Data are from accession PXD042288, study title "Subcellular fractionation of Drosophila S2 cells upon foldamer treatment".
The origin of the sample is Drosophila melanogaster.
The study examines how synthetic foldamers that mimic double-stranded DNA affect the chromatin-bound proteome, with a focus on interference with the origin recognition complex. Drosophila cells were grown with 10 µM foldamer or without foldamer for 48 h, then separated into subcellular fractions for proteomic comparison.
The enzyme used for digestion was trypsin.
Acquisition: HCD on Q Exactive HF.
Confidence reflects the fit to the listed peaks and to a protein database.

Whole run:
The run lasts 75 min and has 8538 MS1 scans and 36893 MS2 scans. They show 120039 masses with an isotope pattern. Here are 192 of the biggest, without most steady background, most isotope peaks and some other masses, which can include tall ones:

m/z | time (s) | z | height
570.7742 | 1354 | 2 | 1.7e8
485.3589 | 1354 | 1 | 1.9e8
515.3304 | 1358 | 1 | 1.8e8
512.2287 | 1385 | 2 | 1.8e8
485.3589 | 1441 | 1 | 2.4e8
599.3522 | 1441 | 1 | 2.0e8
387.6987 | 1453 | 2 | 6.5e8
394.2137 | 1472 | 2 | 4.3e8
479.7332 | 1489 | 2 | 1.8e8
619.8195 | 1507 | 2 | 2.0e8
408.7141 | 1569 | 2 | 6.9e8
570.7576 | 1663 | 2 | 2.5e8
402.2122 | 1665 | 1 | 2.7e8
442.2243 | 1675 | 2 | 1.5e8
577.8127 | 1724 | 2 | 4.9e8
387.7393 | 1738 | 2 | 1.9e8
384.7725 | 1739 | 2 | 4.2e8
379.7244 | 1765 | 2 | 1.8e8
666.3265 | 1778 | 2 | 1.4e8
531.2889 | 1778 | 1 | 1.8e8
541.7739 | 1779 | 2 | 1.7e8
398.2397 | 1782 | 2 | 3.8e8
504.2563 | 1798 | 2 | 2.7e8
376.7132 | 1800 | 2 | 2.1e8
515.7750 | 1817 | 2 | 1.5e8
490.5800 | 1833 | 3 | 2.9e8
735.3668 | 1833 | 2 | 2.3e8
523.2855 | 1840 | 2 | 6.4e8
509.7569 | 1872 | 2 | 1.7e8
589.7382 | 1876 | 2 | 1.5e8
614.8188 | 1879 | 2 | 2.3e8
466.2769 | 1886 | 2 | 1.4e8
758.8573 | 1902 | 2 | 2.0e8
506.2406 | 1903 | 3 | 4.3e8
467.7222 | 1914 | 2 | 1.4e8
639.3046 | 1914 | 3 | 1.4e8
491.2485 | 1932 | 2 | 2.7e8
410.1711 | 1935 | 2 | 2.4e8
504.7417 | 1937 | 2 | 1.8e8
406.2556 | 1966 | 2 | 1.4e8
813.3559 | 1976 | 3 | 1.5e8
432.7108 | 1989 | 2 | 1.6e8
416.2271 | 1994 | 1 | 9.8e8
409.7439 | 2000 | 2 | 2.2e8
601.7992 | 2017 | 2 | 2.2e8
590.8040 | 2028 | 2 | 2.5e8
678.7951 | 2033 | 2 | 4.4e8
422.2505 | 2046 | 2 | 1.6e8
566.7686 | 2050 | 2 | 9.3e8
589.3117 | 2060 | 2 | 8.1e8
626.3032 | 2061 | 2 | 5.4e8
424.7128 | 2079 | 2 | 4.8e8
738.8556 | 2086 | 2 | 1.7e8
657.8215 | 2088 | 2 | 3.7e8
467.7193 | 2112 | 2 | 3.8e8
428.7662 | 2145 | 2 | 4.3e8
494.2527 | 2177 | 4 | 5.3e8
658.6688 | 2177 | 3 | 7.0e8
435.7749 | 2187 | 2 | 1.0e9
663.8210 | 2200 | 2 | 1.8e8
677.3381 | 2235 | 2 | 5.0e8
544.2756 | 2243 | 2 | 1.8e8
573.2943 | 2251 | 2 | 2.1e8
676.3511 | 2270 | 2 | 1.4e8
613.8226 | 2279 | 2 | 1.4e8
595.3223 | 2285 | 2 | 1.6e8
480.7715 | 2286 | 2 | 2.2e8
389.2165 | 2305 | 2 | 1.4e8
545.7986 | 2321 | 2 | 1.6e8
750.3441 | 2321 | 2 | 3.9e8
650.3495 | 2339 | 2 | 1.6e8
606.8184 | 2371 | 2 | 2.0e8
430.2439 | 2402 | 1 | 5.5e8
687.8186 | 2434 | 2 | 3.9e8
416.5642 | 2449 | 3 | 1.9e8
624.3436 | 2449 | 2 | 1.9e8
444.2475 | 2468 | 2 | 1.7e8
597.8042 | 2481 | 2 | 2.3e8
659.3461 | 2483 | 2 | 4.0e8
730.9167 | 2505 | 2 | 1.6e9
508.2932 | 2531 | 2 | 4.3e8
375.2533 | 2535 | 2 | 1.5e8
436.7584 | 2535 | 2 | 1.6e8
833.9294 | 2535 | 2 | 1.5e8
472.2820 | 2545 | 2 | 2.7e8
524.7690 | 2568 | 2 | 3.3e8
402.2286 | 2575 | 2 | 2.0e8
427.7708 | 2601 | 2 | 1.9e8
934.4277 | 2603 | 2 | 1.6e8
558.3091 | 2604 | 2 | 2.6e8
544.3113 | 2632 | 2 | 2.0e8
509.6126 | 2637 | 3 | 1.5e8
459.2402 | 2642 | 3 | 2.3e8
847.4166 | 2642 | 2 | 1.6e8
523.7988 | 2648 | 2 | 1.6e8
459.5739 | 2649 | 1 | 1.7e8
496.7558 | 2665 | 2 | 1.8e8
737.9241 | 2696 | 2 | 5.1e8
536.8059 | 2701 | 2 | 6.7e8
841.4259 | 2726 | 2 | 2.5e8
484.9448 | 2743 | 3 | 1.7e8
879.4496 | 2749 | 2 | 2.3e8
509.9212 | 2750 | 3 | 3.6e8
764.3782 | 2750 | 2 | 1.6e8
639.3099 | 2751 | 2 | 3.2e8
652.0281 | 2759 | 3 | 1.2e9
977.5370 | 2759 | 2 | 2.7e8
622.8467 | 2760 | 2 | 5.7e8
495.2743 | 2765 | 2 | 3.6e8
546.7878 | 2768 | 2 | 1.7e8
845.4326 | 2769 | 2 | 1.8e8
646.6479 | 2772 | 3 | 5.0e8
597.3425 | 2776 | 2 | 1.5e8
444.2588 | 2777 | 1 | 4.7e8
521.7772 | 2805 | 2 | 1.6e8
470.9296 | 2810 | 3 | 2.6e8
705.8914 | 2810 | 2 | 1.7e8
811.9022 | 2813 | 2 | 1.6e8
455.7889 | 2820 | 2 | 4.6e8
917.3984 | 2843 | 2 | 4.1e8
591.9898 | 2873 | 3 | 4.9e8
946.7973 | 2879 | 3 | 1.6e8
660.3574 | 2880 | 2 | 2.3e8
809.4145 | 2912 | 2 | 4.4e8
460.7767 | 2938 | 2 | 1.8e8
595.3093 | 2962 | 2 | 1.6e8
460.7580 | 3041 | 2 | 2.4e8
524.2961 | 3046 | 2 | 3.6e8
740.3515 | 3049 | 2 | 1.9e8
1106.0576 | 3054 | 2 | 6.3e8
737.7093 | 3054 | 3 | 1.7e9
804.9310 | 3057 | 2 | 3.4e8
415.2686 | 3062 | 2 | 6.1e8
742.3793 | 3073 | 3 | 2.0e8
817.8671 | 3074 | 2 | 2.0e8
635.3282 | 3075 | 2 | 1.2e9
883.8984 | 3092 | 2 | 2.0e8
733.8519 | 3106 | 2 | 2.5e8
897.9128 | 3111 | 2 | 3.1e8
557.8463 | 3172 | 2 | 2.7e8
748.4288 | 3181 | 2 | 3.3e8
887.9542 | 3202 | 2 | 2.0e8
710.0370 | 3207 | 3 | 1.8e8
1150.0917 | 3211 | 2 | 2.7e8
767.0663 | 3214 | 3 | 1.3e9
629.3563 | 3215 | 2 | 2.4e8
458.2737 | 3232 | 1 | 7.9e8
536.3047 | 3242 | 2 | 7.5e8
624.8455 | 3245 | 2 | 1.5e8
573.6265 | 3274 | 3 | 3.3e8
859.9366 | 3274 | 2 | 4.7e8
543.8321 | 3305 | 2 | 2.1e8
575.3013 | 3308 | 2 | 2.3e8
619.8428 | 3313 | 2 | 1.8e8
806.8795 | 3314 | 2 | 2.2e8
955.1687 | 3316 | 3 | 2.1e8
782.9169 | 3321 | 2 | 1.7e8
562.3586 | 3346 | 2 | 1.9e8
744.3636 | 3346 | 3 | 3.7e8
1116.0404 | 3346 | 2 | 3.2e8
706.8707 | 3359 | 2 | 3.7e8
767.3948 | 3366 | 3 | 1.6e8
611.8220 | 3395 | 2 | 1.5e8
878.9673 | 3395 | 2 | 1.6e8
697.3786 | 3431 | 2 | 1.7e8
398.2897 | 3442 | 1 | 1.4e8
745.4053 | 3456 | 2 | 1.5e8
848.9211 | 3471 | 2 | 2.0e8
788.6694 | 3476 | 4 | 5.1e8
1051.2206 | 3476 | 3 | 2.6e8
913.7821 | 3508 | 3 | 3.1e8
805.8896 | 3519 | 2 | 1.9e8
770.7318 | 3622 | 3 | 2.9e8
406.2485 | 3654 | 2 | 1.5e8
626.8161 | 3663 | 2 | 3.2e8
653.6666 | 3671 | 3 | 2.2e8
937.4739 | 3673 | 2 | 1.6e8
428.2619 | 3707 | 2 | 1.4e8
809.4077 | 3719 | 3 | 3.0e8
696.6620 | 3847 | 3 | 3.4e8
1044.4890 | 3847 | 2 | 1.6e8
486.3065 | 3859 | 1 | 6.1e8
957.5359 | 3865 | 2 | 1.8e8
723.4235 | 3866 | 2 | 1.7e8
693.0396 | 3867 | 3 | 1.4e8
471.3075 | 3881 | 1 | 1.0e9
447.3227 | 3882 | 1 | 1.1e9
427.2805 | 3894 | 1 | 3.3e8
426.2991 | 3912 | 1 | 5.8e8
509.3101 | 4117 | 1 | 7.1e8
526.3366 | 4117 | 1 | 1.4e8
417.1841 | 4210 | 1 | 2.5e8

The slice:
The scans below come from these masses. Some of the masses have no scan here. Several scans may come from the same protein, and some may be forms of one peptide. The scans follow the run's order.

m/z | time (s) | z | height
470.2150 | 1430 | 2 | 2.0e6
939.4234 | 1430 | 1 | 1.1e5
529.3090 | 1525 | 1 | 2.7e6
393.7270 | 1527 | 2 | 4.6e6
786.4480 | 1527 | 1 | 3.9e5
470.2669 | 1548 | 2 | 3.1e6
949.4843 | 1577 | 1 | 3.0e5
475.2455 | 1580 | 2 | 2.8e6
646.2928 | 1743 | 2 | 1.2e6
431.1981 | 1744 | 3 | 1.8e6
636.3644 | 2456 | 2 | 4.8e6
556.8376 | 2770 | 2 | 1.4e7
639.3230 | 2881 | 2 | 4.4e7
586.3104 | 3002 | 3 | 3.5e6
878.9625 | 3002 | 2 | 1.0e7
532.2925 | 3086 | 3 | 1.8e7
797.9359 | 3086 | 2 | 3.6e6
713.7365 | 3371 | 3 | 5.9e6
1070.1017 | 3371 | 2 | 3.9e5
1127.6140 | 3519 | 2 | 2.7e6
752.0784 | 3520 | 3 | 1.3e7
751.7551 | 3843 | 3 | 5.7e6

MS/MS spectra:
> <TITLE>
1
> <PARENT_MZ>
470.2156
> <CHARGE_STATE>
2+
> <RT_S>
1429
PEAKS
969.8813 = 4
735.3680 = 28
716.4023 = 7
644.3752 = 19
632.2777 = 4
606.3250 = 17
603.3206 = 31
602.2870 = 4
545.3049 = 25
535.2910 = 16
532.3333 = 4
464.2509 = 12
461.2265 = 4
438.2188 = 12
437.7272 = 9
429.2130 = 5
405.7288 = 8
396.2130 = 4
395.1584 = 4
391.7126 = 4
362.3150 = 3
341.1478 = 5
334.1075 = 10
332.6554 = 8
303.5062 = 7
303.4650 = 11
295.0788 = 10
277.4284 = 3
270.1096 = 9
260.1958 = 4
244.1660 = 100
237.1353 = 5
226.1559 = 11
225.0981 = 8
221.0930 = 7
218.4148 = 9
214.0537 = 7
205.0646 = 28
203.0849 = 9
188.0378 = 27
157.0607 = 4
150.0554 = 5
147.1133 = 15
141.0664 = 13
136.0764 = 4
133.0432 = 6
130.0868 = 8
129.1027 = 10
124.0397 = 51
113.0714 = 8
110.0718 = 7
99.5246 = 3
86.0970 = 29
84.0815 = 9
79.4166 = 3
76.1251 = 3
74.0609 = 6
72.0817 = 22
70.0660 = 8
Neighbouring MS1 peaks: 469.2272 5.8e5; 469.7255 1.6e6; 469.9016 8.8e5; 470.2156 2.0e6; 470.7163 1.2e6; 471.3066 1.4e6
Interpreted peaks:
147.1133 → y1 +K
244.1660 → y2 +P
464.2509 → y4 +GY
535.2910 → y5 +A
606.3250 → y6 +A
735.3680 → y7 +E
205.0646 → b2 +GM(+15.99)
334.1075 → b3 +E
129.1027 → y1-H2O
130.0868 → y1-NH3
226.1559 → y2-H2O
141.0664 → b2-CH4SO
270.1096 → b3-CH4SO
341.1478 → b4-CH4SO
438.2188 → p-CH4SO 2+
70.0660 → imm. P
84.0815 → imm. K-NH3
136.0764 → imm. Y
Peptide call: GM(+15.99)EAAGYPK
Match confidence: 99%
From: Bifunctional methylenetetrahydrofolate dehydrogenase/cyclohydrolase, mitochondrial (Nmdmc, Q04448)

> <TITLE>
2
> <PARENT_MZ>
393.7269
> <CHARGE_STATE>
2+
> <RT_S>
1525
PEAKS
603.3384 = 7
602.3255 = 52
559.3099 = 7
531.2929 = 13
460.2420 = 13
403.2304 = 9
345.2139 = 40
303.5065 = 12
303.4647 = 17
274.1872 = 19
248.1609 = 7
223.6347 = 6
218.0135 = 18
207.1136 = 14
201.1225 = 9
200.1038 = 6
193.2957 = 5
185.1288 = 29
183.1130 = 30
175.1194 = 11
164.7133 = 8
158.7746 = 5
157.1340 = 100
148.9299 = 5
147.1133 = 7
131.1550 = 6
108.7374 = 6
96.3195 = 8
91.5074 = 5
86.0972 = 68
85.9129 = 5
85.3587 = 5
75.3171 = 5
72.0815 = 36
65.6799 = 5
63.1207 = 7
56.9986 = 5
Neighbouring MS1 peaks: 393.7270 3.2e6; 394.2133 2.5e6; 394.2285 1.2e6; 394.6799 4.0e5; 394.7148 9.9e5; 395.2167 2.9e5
Interpreted peaks:
175.1194 → y1 +R
274.1872 → y2 +V
403.2304 → y3 +E
531.2929 → y4 +Q
602.3255 → y5 +A
185.1288 → b2 +AI
157.1340 → a2
200.1038 → internal AQ
72.0815 → imm. V
86.0972 → imm. L/I
Peptide call: AIAQEVR
Match confidence: 98%
From: Bifunctional methylenetetrahydrofolate dehydrogenase/cyclohydrolase, mitochondrial (Nmdmc, Q04448)

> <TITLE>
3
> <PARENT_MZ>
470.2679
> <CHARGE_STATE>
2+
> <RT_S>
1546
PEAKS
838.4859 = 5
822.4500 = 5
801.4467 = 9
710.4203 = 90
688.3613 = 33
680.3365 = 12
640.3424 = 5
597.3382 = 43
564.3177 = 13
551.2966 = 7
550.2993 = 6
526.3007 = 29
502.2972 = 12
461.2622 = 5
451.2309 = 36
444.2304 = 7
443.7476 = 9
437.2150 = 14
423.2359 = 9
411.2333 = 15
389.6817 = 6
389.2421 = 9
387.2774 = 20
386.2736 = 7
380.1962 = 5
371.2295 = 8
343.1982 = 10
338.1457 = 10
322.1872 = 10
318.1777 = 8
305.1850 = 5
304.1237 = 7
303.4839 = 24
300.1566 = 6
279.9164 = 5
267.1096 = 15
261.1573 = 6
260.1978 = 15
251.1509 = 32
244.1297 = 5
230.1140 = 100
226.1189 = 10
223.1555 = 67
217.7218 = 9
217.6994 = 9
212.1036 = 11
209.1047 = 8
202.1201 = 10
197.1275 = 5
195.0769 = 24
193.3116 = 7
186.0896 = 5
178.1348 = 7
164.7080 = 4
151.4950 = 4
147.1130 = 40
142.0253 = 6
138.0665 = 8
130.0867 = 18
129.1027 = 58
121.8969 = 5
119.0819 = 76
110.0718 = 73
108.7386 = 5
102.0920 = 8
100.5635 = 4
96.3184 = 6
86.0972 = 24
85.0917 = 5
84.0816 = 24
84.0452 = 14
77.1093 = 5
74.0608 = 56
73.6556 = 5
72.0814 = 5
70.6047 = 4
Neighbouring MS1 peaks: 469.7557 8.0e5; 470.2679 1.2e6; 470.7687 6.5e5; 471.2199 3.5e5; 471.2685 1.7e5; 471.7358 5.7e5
Interpreted peaks:
147.1130 → y1 +K
260.1978 → y2 +L
389.2421 → y3 +E
526.3007 → y4 +H
597.3382 → y5 +A
710.4203 → y6 +L
838.4859 → y7 +Q
230.1140 → b2 +TQ
343.1982 → b3 +L
551.2966 → b5 +AH
680.3365 → b6 +E
129.1027 → y1-H2O
130.0867 → y1-NH3
371.2295 → y3-H2O
411.2333 → y7-NH3 2+
212.1036 → b2-H2O
74.0608 → a1
202.1201 → a2
461.2622 → p-H2O 2+
209.1047 → internal AH
267.1096 → internal HE
338.1457 → internal AHE
380.1962 → internal HEL
451.2309 → internal LAHE
84.0452 → imm. E-H2O
84.0816 → imm. K-NH3
86.0972 → imm. L/I
110.0718 → imm. H
Peptide call: TQLAHELK
Match confidence: 99%
From: Bifunctional methylenetetrahydrofolate dehydrogenase/cyclohydrolase, mitochondrial (Nmdmc, Q04448)
Likely also present: HIADLAGNK, 2+, precursor 469.76. Ions: b2 251.1509, y2 261.1573, y3 318.1777, b3 322.1872, b4 437.2150, y5 502.2972, b5 550.2993, y7 688.3613, y8 801.4467

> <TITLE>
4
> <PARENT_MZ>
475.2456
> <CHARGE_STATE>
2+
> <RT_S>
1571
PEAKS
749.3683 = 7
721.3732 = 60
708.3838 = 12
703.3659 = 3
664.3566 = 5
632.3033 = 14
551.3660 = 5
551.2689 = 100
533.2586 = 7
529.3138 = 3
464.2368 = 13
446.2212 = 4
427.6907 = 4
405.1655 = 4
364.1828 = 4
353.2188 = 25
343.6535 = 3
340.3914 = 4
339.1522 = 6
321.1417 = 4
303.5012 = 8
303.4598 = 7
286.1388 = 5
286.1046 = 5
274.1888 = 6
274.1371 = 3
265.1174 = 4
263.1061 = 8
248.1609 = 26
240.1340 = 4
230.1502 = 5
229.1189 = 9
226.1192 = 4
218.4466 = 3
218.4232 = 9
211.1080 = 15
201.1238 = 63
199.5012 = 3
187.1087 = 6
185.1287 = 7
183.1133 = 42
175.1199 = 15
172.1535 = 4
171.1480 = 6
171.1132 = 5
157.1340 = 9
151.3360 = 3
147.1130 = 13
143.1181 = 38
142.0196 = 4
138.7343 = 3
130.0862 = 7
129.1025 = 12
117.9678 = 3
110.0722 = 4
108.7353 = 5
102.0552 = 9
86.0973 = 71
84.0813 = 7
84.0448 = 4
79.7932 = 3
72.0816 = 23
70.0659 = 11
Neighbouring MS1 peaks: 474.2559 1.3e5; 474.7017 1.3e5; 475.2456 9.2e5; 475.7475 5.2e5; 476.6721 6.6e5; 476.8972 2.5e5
Interpreted peaks:
147.1130 → y1 +K
248.1609 → y2 +T
464.2368 → y4 +SE
551.2689 → y5 +S
664.3566 → y6 +I
721.3732 → y7 +G
229.1189 → b2 +EV
286.1388 → b3 +G
129.1025 → y1-H2O
130.0862 → y1-NH3
230.1502 → y2-H2O
446.2212 → y4-H2O
533.2586 → y5-H2O
703.3659 → y7-H2O
211.1080 → b2-H2O
102.0552 → a1
201.1238 → a2
143.1181 → internal GI-CO
171.1132 → internal GI
405.1655 → internal SSET
72.0816 → imm. V
84.0448 → imm. E-H2O
84.0813 → imm. K-NH3
86.0973 → imm. L/I
Peptide call: EVGISSETK
Match confidence: 99%
From: Bifunctional methylenetetrahydrofolate dehydrogenase/cyclohydrolase, mitochondrial (Nmdmc, Q04448)

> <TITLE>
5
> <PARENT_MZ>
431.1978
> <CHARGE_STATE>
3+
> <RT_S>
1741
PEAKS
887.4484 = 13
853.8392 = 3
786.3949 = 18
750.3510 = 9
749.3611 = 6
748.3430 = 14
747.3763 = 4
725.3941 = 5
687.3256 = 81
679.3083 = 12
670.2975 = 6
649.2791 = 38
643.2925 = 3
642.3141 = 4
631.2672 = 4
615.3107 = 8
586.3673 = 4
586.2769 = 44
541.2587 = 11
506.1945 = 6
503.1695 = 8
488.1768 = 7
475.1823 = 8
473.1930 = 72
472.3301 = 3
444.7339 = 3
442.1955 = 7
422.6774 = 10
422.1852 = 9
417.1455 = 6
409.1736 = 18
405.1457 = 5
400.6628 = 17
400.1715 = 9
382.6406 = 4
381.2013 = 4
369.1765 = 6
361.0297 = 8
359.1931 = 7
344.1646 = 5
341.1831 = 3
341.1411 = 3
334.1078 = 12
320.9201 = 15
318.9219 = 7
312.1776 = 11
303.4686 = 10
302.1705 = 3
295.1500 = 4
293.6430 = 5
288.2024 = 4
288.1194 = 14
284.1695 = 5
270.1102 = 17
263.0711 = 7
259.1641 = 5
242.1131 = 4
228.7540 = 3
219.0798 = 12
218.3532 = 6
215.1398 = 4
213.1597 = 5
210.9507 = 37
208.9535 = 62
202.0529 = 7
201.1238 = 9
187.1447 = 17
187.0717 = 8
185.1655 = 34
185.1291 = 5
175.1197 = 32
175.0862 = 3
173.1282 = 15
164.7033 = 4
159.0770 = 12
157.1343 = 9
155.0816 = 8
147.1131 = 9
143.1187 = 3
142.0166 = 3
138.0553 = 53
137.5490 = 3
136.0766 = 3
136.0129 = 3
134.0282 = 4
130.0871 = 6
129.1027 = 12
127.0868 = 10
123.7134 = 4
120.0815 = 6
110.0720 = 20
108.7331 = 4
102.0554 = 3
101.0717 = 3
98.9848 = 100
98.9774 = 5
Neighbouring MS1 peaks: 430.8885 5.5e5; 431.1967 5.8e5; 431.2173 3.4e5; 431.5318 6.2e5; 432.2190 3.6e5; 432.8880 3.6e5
Interpreted peaks:
175.1197 → y1 +R
312.1776 → y2 +H
473.1930 → y3 +C[+58.0055]
586.2769 → y4 +I
293.6430 → y4 2+
687.3256 → y5 +T
344.1646 → y5 2+
786.3949 → y6 +V
887.4484 → y7 +T
219.0798 → b2 +AM[+15.9949]
334.1078 → b3 +D
405.1457 → b4 +A
506.1945 → b5 +T
295.1500 → y2-NH3
670.2975 → y5-NH3
155.0816 → b2-CH4SO
270.1102 → b3-CH4SO
442.1955 → b5-CH4SO
488.1768 → b5-H2O
642.3141 → b7-CH4SO
288.1194 → internal DAT
302.1705 → internal TVT
110.0720 → imm. H
Peptide call: AM[+15.9949]DATVTIC[+58.0055]HR
Match confidence: 90%
From: Bifunctional methylenetetrahydrofolate dehydrogenase/cyclohydrolase, mitochondrial (Nmdmc, Q04448)

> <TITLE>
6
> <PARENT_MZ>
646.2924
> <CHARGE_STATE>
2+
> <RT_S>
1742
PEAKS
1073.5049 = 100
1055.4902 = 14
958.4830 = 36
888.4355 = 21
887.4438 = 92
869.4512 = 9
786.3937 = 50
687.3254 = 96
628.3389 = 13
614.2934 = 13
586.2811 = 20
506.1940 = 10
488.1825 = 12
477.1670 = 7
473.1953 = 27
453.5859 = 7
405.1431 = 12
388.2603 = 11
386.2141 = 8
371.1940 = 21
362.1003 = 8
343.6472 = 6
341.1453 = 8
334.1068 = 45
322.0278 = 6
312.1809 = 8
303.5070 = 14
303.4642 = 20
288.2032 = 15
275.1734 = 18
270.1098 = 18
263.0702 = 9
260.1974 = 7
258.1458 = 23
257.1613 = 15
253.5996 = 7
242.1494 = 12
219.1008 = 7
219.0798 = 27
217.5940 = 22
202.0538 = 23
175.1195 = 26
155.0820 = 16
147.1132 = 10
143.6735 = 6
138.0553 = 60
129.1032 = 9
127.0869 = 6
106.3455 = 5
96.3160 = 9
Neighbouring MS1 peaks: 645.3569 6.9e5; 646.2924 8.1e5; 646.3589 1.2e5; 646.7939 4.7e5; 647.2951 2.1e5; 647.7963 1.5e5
Same neutral mass as scan 5, at another charge and at about the same time. Recurring here: that scan's b5, y1, y2, y3, y4, y5, y6 and y7.
Interpreted peaks:
175.1195 → y1 +R
312.1809 → y2 +H
473.1953 → y3 +C[+58.0055]
586.2811 → y4 +I
687.3254 → y5 +T
786.3937 → y6 +V
887.4438 → y7 +T
958.4830 → y8 +A
1073.5049 → y9 +D
219.0798 → b2 +AM[+15.9949]
334.1068 → b3 +D
405.1431 → b4 +A
506.1940 → b5 +T
1055.4902 → y9-H2O
155.0820 → b2-CH4SO
270.1098 → b3-CH4SO
341.1453 → b4-CH4SO
488.1825 → b5-H2O
614.2934 → p-CH4SO 2+
263.0702 → internal M[+15.9949]D
Peptide call: AM[+15.9949]DATVTIC[+58.0055]HR
Match confidence: 90%
From: Bifunctional methylenetetrahydrofolate dehydrogenase/cyclohydrolase, mitochondrial (Nmdmc, Q04448)

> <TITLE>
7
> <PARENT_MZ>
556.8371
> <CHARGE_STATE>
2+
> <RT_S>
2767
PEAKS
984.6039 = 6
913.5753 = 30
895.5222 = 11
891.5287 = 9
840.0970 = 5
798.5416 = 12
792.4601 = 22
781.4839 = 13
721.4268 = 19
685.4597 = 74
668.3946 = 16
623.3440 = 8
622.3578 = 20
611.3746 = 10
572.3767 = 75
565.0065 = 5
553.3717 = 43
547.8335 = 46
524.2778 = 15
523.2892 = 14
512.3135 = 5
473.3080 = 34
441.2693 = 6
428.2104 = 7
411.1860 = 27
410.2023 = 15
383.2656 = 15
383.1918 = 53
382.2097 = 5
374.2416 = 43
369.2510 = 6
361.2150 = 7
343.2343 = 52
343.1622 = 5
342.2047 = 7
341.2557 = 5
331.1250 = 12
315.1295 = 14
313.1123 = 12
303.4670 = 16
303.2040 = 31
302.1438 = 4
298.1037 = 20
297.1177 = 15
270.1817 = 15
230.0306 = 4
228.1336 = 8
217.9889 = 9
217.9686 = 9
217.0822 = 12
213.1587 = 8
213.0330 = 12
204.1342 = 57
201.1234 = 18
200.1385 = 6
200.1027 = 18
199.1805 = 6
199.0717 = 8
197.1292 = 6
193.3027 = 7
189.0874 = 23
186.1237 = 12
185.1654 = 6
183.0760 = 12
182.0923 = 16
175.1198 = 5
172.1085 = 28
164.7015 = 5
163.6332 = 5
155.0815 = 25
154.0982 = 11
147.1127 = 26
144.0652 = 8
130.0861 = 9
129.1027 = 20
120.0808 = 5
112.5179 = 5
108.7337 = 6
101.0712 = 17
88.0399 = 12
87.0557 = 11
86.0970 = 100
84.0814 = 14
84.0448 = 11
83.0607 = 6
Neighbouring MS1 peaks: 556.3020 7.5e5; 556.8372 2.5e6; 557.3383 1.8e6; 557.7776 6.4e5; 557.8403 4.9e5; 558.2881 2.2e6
Interpreted peaks:
147.1127 → y1 +K
204.1342 → y2 +G
303.2040 → y3 +V
374.2416 → y4 +A
473.3080 → y5 +V
572.3767 → y6 +V
685.4597 → y7 +I
343.2343 → y7 2+
798.5416 → y8 +I
913.5753 → y9 +D
984.6039 → y10 +A
200.1027 → b2 +QA
315.1295 → b3 +D
428.2104 → b4 +I
129.1027 → y1-H2O
130.0861 → y1-NH3
186.1237 → y2-H2O
182.0923 → b2-H2O
183.0760 → b2-NH3
297.1177 → b3-H2O
298.1037 → b3-NH3
410.2023 → b4-H2O
411.1860 → b4-NH3
523.2892 → b5-H2O
622.3578 → b6-H2O
623.3440 → b6-NH3
721.4268 → b7-H2O
792.4601 → b8-H2O
891.5287 → b9-H2O
101.0712 → a1
172.1085 → a2
547.8335 → p-H2O 2+
185.1654 → internal IV-CO
213.1587 → internal IV
228.1336 → internal AVG
270.1817 → internal VVA
342.2047 → internal DII
369.2510 → internal VVAV
383.2656 → internal IVVA
441.2693 → internal DIIV
84.0448 → imm. Q-NH3
84.0814 → imm. K-NH3
86.0970 → imm. L/I
88.0399 → imm. D
Peptide call: QADIIVVAVGK
Match confidence: 99%
From: Bifunctional methylenetetrahydrofolate dehydrogenase/cyclohydrolase, mitochondrial (Nmdmc, Q04448)

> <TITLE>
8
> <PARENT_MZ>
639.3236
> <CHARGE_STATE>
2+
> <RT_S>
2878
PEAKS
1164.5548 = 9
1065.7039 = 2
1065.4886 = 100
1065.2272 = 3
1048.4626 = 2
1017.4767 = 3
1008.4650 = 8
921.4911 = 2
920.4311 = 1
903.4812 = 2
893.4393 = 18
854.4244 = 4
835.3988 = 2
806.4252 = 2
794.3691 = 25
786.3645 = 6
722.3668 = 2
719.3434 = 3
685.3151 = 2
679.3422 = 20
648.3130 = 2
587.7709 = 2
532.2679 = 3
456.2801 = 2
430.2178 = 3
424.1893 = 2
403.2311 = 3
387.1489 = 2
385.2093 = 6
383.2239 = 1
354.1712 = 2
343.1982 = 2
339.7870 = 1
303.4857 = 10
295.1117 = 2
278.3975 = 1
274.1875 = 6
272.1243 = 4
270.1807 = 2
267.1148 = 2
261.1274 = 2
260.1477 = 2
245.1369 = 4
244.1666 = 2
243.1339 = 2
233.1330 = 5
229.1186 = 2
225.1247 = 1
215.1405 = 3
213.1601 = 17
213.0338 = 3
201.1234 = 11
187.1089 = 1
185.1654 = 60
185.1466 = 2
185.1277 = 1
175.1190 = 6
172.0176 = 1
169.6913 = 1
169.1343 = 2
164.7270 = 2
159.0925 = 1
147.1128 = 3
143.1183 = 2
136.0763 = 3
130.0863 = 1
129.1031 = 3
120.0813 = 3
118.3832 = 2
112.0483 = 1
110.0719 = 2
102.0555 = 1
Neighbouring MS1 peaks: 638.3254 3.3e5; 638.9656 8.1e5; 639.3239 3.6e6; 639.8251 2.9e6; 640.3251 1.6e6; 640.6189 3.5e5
Interpreted peaks:
175.1190 → y1 +R
274.1875 → y2 +V
403.2311 → y3 +E
532.2679 → y4 +E
679.3422 → y5 +F
794.3691 → y6 +D
893.4393 → y7 +V
1008.4650 → y8 +D
1065.4886 → y9 +G
1164.5548 → y10 +V
213.1601 → b2 +LV
270.1807 → b3 +G
385.2093 → b4 +D
1048.4626 → y9-NH3
185.1654 → a2
201.1234 → internal EV-CO
229.1186 → internal EV
272.1243 → internal VGD
387.1489 → internal GDVD
102.0555 → imm. E
120.0813 → imm. F
Peptide call: LVGDVDFEEVR
Match confidence: 99%
From: Bifunctional methylenetetrahydrofolate dehydrogenase/cyclohydrolase, mitochondrial (Nmdmc, Q04448)

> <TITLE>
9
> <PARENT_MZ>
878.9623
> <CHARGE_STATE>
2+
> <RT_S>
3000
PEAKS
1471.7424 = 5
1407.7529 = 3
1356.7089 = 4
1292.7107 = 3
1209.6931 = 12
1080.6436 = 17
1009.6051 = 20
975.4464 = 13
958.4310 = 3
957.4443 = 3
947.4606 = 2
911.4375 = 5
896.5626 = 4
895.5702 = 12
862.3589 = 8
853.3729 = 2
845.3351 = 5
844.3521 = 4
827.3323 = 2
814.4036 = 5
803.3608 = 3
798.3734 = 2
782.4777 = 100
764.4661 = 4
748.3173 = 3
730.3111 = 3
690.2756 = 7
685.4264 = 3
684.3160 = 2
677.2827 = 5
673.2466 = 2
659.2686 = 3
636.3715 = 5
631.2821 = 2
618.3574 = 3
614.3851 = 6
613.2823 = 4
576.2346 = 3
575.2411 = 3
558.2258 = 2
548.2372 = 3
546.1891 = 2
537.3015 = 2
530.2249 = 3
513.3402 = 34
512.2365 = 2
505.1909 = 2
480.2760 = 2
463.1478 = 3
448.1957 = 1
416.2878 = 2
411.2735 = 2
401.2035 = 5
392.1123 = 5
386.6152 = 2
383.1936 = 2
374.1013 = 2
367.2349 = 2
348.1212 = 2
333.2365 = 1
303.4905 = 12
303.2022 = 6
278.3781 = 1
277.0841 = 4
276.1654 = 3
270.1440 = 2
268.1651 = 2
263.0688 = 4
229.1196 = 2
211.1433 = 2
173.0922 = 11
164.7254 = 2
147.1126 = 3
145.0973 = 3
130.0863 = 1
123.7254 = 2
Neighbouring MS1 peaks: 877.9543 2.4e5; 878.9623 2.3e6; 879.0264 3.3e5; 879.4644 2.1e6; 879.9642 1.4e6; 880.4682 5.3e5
Interpreted peaks:
147.1126 → y1 +K
303.2022 → y3 +GV
416.2878 → y4 +L
513.3402 → y5 +P
614.3851 → y6 +T
685.4264 → y7 +A
782.4777 → y8 +P
895.5702 → y9 +I
1009.6051 → y10 +N
1080.6436 → y11 +A
1209.6931 → y12 +E
1356.7089 → y13 +M(+15.99)
1471.7424 → y14 +D
173.0922 → b2 +TA
401.2035 → b4 +LD
548.2372 → b5 +M(+15.99)
677.2827 → b6 +E
748.3173 → b7 +A
862.3589 → b8 +N
975.4464 → b9 +I
130.0863 → y1-NH3
764.4661 → y8-H2O
1407.7529 → y14-CH4SO
268.1651 → b3-H2O
383.1936 → b4-H2O
530.2249 → b5-H2O
613.2823 → b6-CH4SO
659.2686 → b6-H2O
684.3160 → b7-CH4SO
730.3111 → b7-H2O
844.3521 → b8-H2O
845.3351 → b8-NH3
957.4443 → b9-H2O
958.4310 → b9-NH3
145.0973 → a2
211.1433 → internal IP
229.1196 → internal LD
263.0688 → internal DM(+15.99)
270.1440 → internal PAT
277.0841 → internal M(+15.99)E
348.1212 → internal M(+15.99)EA
367.2349 → internal PLGV
374.1013 → internal DM(+15.99)E-H2O
392.1123 → internal DM(+15.99)E
463.1478 → internal DM(+15.99)EA
537.3015 → internal PATPLG
Peptide call: TALDM(+15.99)EANIPATPLGVK
Match confidence: 99%
From: Bifunctional methylenetetrahydrofolate dehydrogenase/cyclohydrolase, mitochondrial (Nmdmc, Q04448)

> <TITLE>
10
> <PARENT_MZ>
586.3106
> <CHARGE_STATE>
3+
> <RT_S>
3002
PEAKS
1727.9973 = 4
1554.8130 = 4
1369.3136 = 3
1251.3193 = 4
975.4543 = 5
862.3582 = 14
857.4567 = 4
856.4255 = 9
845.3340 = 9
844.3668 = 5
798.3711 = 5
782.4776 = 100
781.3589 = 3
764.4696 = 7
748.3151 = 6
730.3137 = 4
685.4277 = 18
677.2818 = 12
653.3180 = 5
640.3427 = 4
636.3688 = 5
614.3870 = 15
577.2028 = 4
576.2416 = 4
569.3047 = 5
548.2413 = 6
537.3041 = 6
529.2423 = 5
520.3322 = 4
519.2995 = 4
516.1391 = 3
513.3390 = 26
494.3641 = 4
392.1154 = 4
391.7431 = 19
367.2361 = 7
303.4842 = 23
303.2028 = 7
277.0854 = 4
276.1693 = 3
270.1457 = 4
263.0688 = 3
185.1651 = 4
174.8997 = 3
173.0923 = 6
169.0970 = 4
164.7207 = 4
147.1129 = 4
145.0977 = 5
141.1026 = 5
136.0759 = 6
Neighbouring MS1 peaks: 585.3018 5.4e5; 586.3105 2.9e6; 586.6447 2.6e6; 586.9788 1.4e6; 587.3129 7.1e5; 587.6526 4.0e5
Same neutral mass as scan 9, in a different charge state and at about the same time. The peaks in common include that scan's b8, b9, y1, y3, y5, y6, y7 and y8.
Interpreted peaks:
147.1129 → y1 +K
303.2028 → y3 +GV
513.3390 → y5 +PL
614.3870 → y6 +T
685.4277 → y7 +A
782.4776 → y8 +P
391.7431 → y8 2+
173.0923 → b2 +TA
548.2413 → b5 +LDM(+15.99)
677.2818 → b6 +E
748.3151 → b7 +A
862.3582 → b8 +N
975.4543 → b9 +I
764.4696 → y8-H2O
730.3137 → b7-H2O
845.3340 → b8-NH3
145.0977 → a2
141.1026 → internal PA-CO
169.0970 → internal PA
263.0688 → internal DM(+15.99)
270.1457 → internal PAT
277.0854 → internal M(+15.99)E
367.2361 → internal PLGV
392.1154 → internal DM(+15.99)E
537.3041 → internal PATPLG
Peptide call: TALDM(+15.99)EANIPATPLGVK
Match confidence: 99%
From: Bifunctional methylenetetrahydrofolate dehydrogenase/cyclohydrolase, mitochondrial (Nmdmc, Q04448)

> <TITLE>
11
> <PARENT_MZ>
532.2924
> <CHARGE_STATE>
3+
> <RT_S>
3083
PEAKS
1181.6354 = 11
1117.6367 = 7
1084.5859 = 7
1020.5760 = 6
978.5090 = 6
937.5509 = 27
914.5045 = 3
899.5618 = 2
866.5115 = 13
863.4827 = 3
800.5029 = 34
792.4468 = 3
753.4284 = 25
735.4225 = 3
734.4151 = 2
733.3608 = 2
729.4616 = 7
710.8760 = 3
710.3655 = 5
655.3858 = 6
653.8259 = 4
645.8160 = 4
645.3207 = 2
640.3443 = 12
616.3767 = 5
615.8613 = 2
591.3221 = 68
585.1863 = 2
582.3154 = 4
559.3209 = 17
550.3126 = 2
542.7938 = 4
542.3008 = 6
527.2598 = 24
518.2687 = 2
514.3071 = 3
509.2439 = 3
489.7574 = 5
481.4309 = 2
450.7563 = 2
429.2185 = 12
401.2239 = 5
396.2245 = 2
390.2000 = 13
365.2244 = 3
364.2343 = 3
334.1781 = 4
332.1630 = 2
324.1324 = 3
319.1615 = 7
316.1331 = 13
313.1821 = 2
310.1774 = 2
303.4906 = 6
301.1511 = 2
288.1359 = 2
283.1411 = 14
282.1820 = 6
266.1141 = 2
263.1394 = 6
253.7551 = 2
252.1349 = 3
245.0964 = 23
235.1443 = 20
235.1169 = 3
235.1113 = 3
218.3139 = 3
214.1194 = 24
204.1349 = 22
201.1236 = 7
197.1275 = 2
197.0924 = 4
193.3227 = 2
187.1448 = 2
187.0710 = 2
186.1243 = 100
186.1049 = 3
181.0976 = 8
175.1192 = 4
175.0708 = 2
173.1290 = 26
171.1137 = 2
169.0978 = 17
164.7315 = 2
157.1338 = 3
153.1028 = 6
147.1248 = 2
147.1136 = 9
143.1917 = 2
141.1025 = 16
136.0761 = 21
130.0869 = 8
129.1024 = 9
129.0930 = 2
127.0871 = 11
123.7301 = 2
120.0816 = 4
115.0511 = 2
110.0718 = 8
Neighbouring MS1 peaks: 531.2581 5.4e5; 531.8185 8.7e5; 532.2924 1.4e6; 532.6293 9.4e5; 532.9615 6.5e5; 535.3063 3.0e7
Interpreted peaks:
147.1136 → y1 +K
204.1349 → y2 +G
319.1615 → y3 +D
390.2000 → y4 +A
527.2598 → y5 +H
640.3443 → y6 +L
753.4284 → y7 +L
866.5115 → y8 +I
937.5509 → y9 +A
1084.5859 → y10 +M(+15.99)
542.7938 → y10 2+
1181.6354 → y11 +P
591.3221 → y11 2+
214.1194 → b2 +NV
301.1511 → b3 +S
129.1024 → y1-H2O
130.0869 → y1-NH3
509.2439 → y5-H2O
735.4225 → y7-H2O
1117.6367 → y11-CH4SO
559.3209 → y11-CH4SO 2+
582.3154 → y11-H2O 2+
197.0924 → b2-NH3
283.1411 → b3-H2O
396.2245 → b4-H2O
186.1243 → a2
173.1290 → internal SL-CO
187.0710 → internal AD
201.1236 → internal SL
245.0964 → internal PM(+15.99)
316.1331 → internal PM(+15.99)A
324.1324 → internal HAD
332.1630 → internal M(+15.99)AI
364.2343 → internal LLH
429.2185 → internal LPM(+15.99)A
542.3008 → internal PM(+15.99)AIL
655.3858 → internal PM(+15.99)AILL
110.0718 → imm. H
Peptide call: NVSLPM(+15.99)AILLHADGK
Match confidence: 99%
From: Bifunctional methylenetetrahydrofolate dehydrogenase/cyclohydrolase, mitochondrial (Nmdmc, Q04448)
Likely also present: YVALNTLLR, 2+, precursor 531.82. Ions: y1 175.1192, b2 263.1394, b3 334.1781, y5 616.3767, y6 729.4616, y7 800.5029

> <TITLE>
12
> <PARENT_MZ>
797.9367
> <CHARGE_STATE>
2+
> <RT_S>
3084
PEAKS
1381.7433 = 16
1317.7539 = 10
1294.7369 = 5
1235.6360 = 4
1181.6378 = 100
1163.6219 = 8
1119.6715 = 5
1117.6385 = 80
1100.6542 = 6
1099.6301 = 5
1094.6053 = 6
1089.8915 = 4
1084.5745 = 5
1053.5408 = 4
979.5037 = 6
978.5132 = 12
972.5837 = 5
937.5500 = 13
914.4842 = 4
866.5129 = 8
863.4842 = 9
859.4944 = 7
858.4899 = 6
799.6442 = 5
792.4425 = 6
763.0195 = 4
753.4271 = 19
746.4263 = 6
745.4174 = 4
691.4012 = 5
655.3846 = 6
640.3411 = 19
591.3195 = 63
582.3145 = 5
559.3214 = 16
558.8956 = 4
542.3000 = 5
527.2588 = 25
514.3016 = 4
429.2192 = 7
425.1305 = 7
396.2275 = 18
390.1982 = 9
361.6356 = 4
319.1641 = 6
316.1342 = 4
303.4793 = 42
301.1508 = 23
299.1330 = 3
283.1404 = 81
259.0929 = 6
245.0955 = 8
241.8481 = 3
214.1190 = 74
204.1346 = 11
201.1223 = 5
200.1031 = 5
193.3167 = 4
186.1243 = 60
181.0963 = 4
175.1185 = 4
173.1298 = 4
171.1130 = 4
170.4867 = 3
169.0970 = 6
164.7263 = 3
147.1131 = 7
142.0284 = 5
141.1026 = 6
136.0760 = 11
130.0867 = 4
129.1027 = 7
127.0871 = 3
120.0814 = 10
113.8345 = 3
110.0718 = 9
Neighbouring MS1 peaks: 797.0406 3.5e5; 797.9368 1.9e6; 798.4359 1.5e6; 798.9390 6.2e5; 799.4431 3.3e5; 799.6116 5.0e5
The same neutral mass as scan 11, at another charge and at about the same time. Recurring here: that scan's y5, y6, y7, y8, y9, y10, y11 and y11 2+.
Interpreted peaks:
147.1131 → y1 +K
204.1346 → y2 +G
319.1641 → y3 +D
390.1982 → y4 +A
527.2588 → y5 +H
640.3411 → y6 +L
753.4271 → y7 +L
866.5129 → y8 +I
937.5500 → y9 +A
1084.5745 → y10 +M(+15.99)
1181.6378 → y11 +P
591.3195 → y11 2+
1294.7369 → y12 +L
1381.7433 → y13 +S
214.1190 → b2 +NV
301.1508 → b3 +S
129.1027 → y1-H2O
130.0867 → y1-NH3
1117.6385 → y11-CH4SO
1163.6219 → y11-H2O
559.3214 → y11-CH4SO 2+
582.3145 → y11-H2O 2+
1317.7539 → y13-CH4SO
283.1404 → b3-H2O
396.2275 → b4-H2O
186.1243 → a2
173.1298 → internal SL-CO
201.1223 → internal SL
245.0955 → internal PM(+15.99)
316.1342 → internal PM(+15.99)A
429.2192 → internal LPM(+15.99)A
542.3000 → internal PM(+15.99)AIL
655.3846 → internal PM(+15.99)AILL
110.0718 → imm. H
Peptide call: NVSLPM(+15.99)AILLHADGK
Match confidence: 99%
From: Bifunctional methylenetetrahydrofolate dehydrogenase/cyclohydrolase, mitochondrial (Nmdmc, Q04448)

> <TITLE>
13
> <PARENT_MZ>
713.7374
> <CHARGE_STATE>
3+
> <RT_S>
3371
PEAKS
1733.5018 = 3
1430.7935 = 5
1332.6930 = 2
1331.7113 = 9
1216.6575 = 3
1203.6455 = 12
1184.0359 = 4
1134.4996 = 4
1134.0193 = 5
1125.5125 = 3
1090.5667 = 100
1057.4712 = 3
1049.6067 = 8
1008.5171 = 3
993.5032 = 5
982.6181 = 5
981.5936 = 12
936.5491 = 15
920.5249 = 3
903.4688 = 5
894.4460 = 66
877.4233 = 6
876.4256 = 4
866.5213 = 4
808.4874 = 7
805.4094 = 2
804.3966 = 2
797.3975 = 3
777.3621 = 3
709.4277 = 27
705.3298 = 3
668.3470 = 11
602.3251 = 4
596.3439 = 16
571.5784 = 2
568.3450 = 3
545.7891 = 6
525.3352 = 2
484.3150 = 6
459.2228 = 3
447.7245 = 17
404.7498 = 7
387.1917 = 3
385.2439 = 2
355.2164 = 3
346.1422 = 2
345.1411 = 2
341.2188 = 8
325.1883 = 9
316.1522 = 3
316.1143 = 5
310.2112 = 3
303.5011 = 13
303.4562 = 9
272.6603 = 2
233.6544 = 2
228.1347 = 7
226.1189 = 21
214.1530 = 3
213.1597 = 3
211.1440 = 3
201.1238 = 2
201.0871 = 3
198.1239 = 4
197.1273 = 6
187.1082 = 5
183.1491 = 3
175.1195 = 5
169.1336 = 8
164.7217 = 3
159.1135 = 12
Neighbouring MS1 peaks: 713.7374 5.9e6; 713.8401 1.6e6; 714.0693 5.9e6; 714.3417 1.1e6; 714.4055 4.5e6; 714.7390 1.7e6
Interpreted peaks:
175.1195 → y1 +R
668.3470 → y5
797.3975 → y6 +E
894.4460 → y7 +P
447.7245 → y7 2+
993.5032 → y8 +V
1090.5667 → y9 +P
545.7891 → y9 2+
1203.6455 → y10 +L
602.3251 → y10 2+
1331.7113 → y11 +Q
1430.7935 → y12 +V
226.1189 → b2 +PQ
325.1883 → b3 +V
596.3439 → b6 +TGI
709.4277 → b7 +L
808.4874 → b8 +V
936.5491 → b9 +Q
876.4256 → y7-H2O
877.4233 → y7-NH3
198.1239 → a2
568.3450 → a6
169.1336 → internal PV-CO
183.1491 → internal LP-CO
197.1273 → internal PV
201.1238 → internal VT
211.1440 → internal LP
213.1597 → internal LV
228.1347 → internal QV
310.2112 → internal LPV
341.2188 → internal LVQ
385.2439 → internal TGIL
Peptide call: PQVTGILVQLPVPEHINER
Match confidence: 99%
From: Bifunctional methylenetetrahydrofolate dehydrogenase/cyclohydrolase, mitochondrial (Nmdmc, Q04448)

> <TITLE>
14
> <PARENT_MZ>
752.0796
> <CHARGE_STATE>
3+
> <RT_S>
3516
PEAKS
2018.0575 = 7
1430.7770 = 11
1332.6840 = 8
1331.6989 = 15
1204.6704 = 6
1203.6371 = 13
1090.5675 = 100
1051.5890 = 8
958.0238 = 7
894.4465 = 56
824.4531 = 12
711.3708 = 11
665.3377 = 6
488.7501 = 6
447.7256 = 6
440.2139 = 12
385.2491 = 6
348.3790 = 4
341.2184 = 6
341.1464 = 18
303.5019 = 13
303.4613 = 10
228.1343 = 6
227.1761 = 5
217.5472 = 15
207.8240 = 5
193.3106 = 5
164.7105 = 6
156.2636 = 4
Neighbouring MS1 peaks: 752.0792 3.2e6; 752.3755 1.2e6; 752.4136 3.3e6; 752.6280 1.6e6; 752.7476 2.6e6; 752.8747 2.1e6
Against scan 13, the neutral mass is about 115.03 Da heavier. Recurring here: scan 13's y7, y7 2+, y9, y10, y11 and y12. Shifted by that mass: that scan's b2 to 341.1464 (b3 here), b3 to 440.2139 (b4 here), b6 to 711.3708 (b7 here), b7 to 824.4531 (b8 here), b9 to 1051.5890 (b10 here).
Interpreted peaks:
894.4465 → y7
447.7256 → y7 2+
1090.5675 → y9 +PV
1203.6371 → y10 +L
1331.6989 → y11 +Q
1430.7770 → y12 +V
341.1464 → b3 +DPQ
440.2139 → b4 +V
711.3708 → b7 +TGI
824.4531 → b8 +L
1051.5890 → b10 +VQ
488.7501 → y8-NH3 2+
227.1761 → internal IL
228.1343 → internal QV
341.2184 → internal LVQ
Peptide call: DPQVTGILVQLPVPEHINER
Match confidence: 90%
From: Bifunctional methylenetetrahydrofolate dehydrogenase/cyclohydrolase, mitochondrial (Nmdmc, Q04448)

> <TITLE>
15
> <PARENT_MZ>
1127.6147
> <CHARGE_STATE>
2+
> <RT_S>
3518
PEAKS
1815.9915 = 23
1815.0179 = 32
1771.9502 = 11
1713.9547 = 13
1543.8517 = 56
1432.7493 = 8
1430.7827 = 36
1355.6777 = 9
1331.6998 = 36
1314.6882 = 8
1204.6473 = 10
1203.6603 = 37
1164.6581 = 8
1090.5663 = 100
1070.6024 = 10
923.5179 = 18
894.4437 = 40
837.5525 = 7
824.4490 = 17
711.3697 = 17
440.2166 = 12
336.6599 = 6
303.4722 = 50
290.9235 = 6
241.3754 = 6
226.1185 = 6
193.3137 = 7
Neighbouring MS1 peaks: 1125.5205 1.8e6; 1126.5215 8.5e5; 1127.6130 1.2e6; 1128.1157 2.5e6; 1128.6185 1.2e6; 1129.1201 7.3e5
The same neutral mass as scan 14, in a different charge state and at about the same time. The peaks in common include scan 14's b4, b7, b8, y7, y9, y10, y11 and y12.
Interpreted peaks:
894.4437 → y7
1090.5663 → y9 +PV
1203.6603 → y10 +L
1331.6998 → y11 +Q
1430.7827 → y12 +V
1543.8517 → y13 +L
1713.9547 → y15 +GI
1815.0179 → y16 +T
440.2166 → b4
711.3697 → b7 +TGI
824.4490 → b8 +L
923.5179 → b9 +V
1164.6581 → b11 +QL
1314.6882 → y11-NH3
226.1185 → internal PQ
Peptide call: DPQVTGILVQLPVPEHINER
Match confidence: 90%
From: Bifunctional methylenetetrahydrofolate dehydrogenase/cyclohydrolase, mitochondrial (Nmdmc, Q04448)

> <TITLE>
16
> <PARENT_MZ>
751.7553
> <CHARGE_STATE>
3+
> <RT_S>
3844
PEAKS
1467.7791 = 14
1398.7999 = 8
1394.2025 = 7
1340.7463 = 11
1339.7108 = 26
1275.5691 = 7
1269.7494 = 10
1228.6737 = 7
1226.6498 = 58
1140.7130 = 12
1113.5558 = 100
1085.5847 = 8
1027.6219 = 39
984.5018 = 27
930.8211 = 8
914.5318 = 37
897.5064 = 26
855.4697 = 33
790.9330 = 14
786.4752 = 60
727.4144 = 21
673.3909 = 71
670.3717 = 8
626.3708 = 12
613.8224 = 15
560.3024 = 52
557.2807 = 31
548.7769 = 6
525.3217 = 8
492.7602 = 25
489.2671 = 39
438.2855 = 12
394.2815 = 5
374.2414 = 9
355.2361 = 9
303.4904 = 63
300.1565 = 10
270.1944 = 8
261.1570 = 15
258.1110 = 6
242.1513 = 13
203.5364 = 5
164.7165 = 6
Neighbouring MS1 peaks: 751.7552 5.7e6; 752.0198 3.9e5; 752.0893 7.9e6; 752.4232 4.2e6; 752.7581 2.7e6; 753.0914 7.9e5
Interpreted peaks:
261.1570 → y2 +NK
374.2414 → y3 +L
489.2671 → y4 +D
560.3024 → y5 +A
673.3909 → y6 +I
786.4752 → y7 +L
914.5318 → y8 +Q
1027.6219 → y9 +L
1140.7130 → y10 +L
1269.7494 → y11 +E
1398.7999 → y12 +E
270.1944 → b2 +RL
438.2855 → b4 +PA
525.3217 → b5 +S
626.3708 → b6 +T
727.4144 → b7 +T
855.4697 → b8 +Q
984.5018 → b9 +E
492.7602 → b9 2+
1113.5558 → b10 +E
557.2807 → b10 2+
1226.6498 → b11 +L
613.8224 → b11 2+
1339.7108 → b12 +L
670.3717 → b12 2+
1467.7791 → b13 +Q
790.9330 → b14 2+ +L
897.5064 → y8-NH3
548.7769 → b10-NH3 2+
242.1513 → internal LQ
258.1110 → internal QE
300.1565 → internal IAD
355.2361 → internal LLQ
Peptide call: RLPASTTQEELLQLIADLNK
Match confidence: 99%
From: Bifunctional methylenetetrahydrofolate dehydrogenase/cyclohydrolase, mitochondrial (Nmdmc, Q04448)

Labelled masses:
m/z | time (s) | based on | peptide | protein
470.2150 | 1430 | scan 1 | GM(+15.99)EAAGYPK | Nmdmc
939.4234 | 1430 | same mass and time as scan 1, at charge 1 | GM(+15.99)EAAGYPK | Nmdmc
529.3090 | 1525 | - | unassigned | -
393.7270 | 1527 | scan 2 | AIAQEVR | Nmdmc
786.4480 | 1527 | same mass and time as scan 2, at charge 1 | AIAQEVR | Nmdmc
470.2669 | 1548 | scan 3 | TQLAHELK | Nmdmc
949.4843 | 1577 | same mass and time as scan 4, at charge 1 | EVGISSETK | Nmdmc
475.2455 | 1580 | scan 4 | EVGISSETK | Nmdmc
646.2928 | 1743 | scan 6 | AM[+15.9949]DATVTIC[+58.0055]HR | Nmdmc
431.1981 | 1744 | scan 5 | AM[+15.9949]DATVTIC[+58.0055]HR | Nmdmc
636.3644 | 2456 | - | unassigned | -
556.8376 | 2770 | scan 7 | QADIIVVAVGK | Nmdmc
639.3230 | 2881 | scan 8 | LVGDVDFEEVR | Nmdmc
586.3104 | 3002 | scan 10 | TALDM(+15.99)EANIPATPLGVK | Nmdmc
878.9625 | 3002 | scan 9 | TALDM(+15.99)EANIPATPLGVK | Nmdmc
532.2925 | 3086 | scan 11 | NVSLPM(+15.99)AILLHADGK | Nmdmc
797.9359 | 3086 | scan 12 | NVSLPM(+15.99)AILLHADGK | Nmdmc
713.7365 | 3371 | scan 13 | PQVTGILVQLPVPEHINER | Nmdmc
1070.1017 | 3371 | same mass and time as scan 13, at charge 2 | PQVTGILVQLPVPEHINER | Nmdmc
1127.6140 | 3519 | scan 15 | DPQVTGILVQLPVPEHINER | Nmdmc
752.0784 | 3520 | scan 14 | DPQVTGILVQLPVPEHINER | Nmdmc
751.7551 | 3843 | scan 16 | RLPASTTQEELLQLIADLNK | Nmdmc

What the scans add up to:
- Scans 1, 2, 3, 4, 5, 6, 7, 8, 9, 10, 11, 12, 13, 14, 15 and 16: 12 peptides of Bifunctional methylenetetrahydrofolate dehydrogenase/cyclohydrolase, mitochondrial (Nmdmc, Q04448). These scans cover residues 15-38, 65-113, 136-152, 175-189, 194-204, 217-227 and 260-270 of its 309 residues.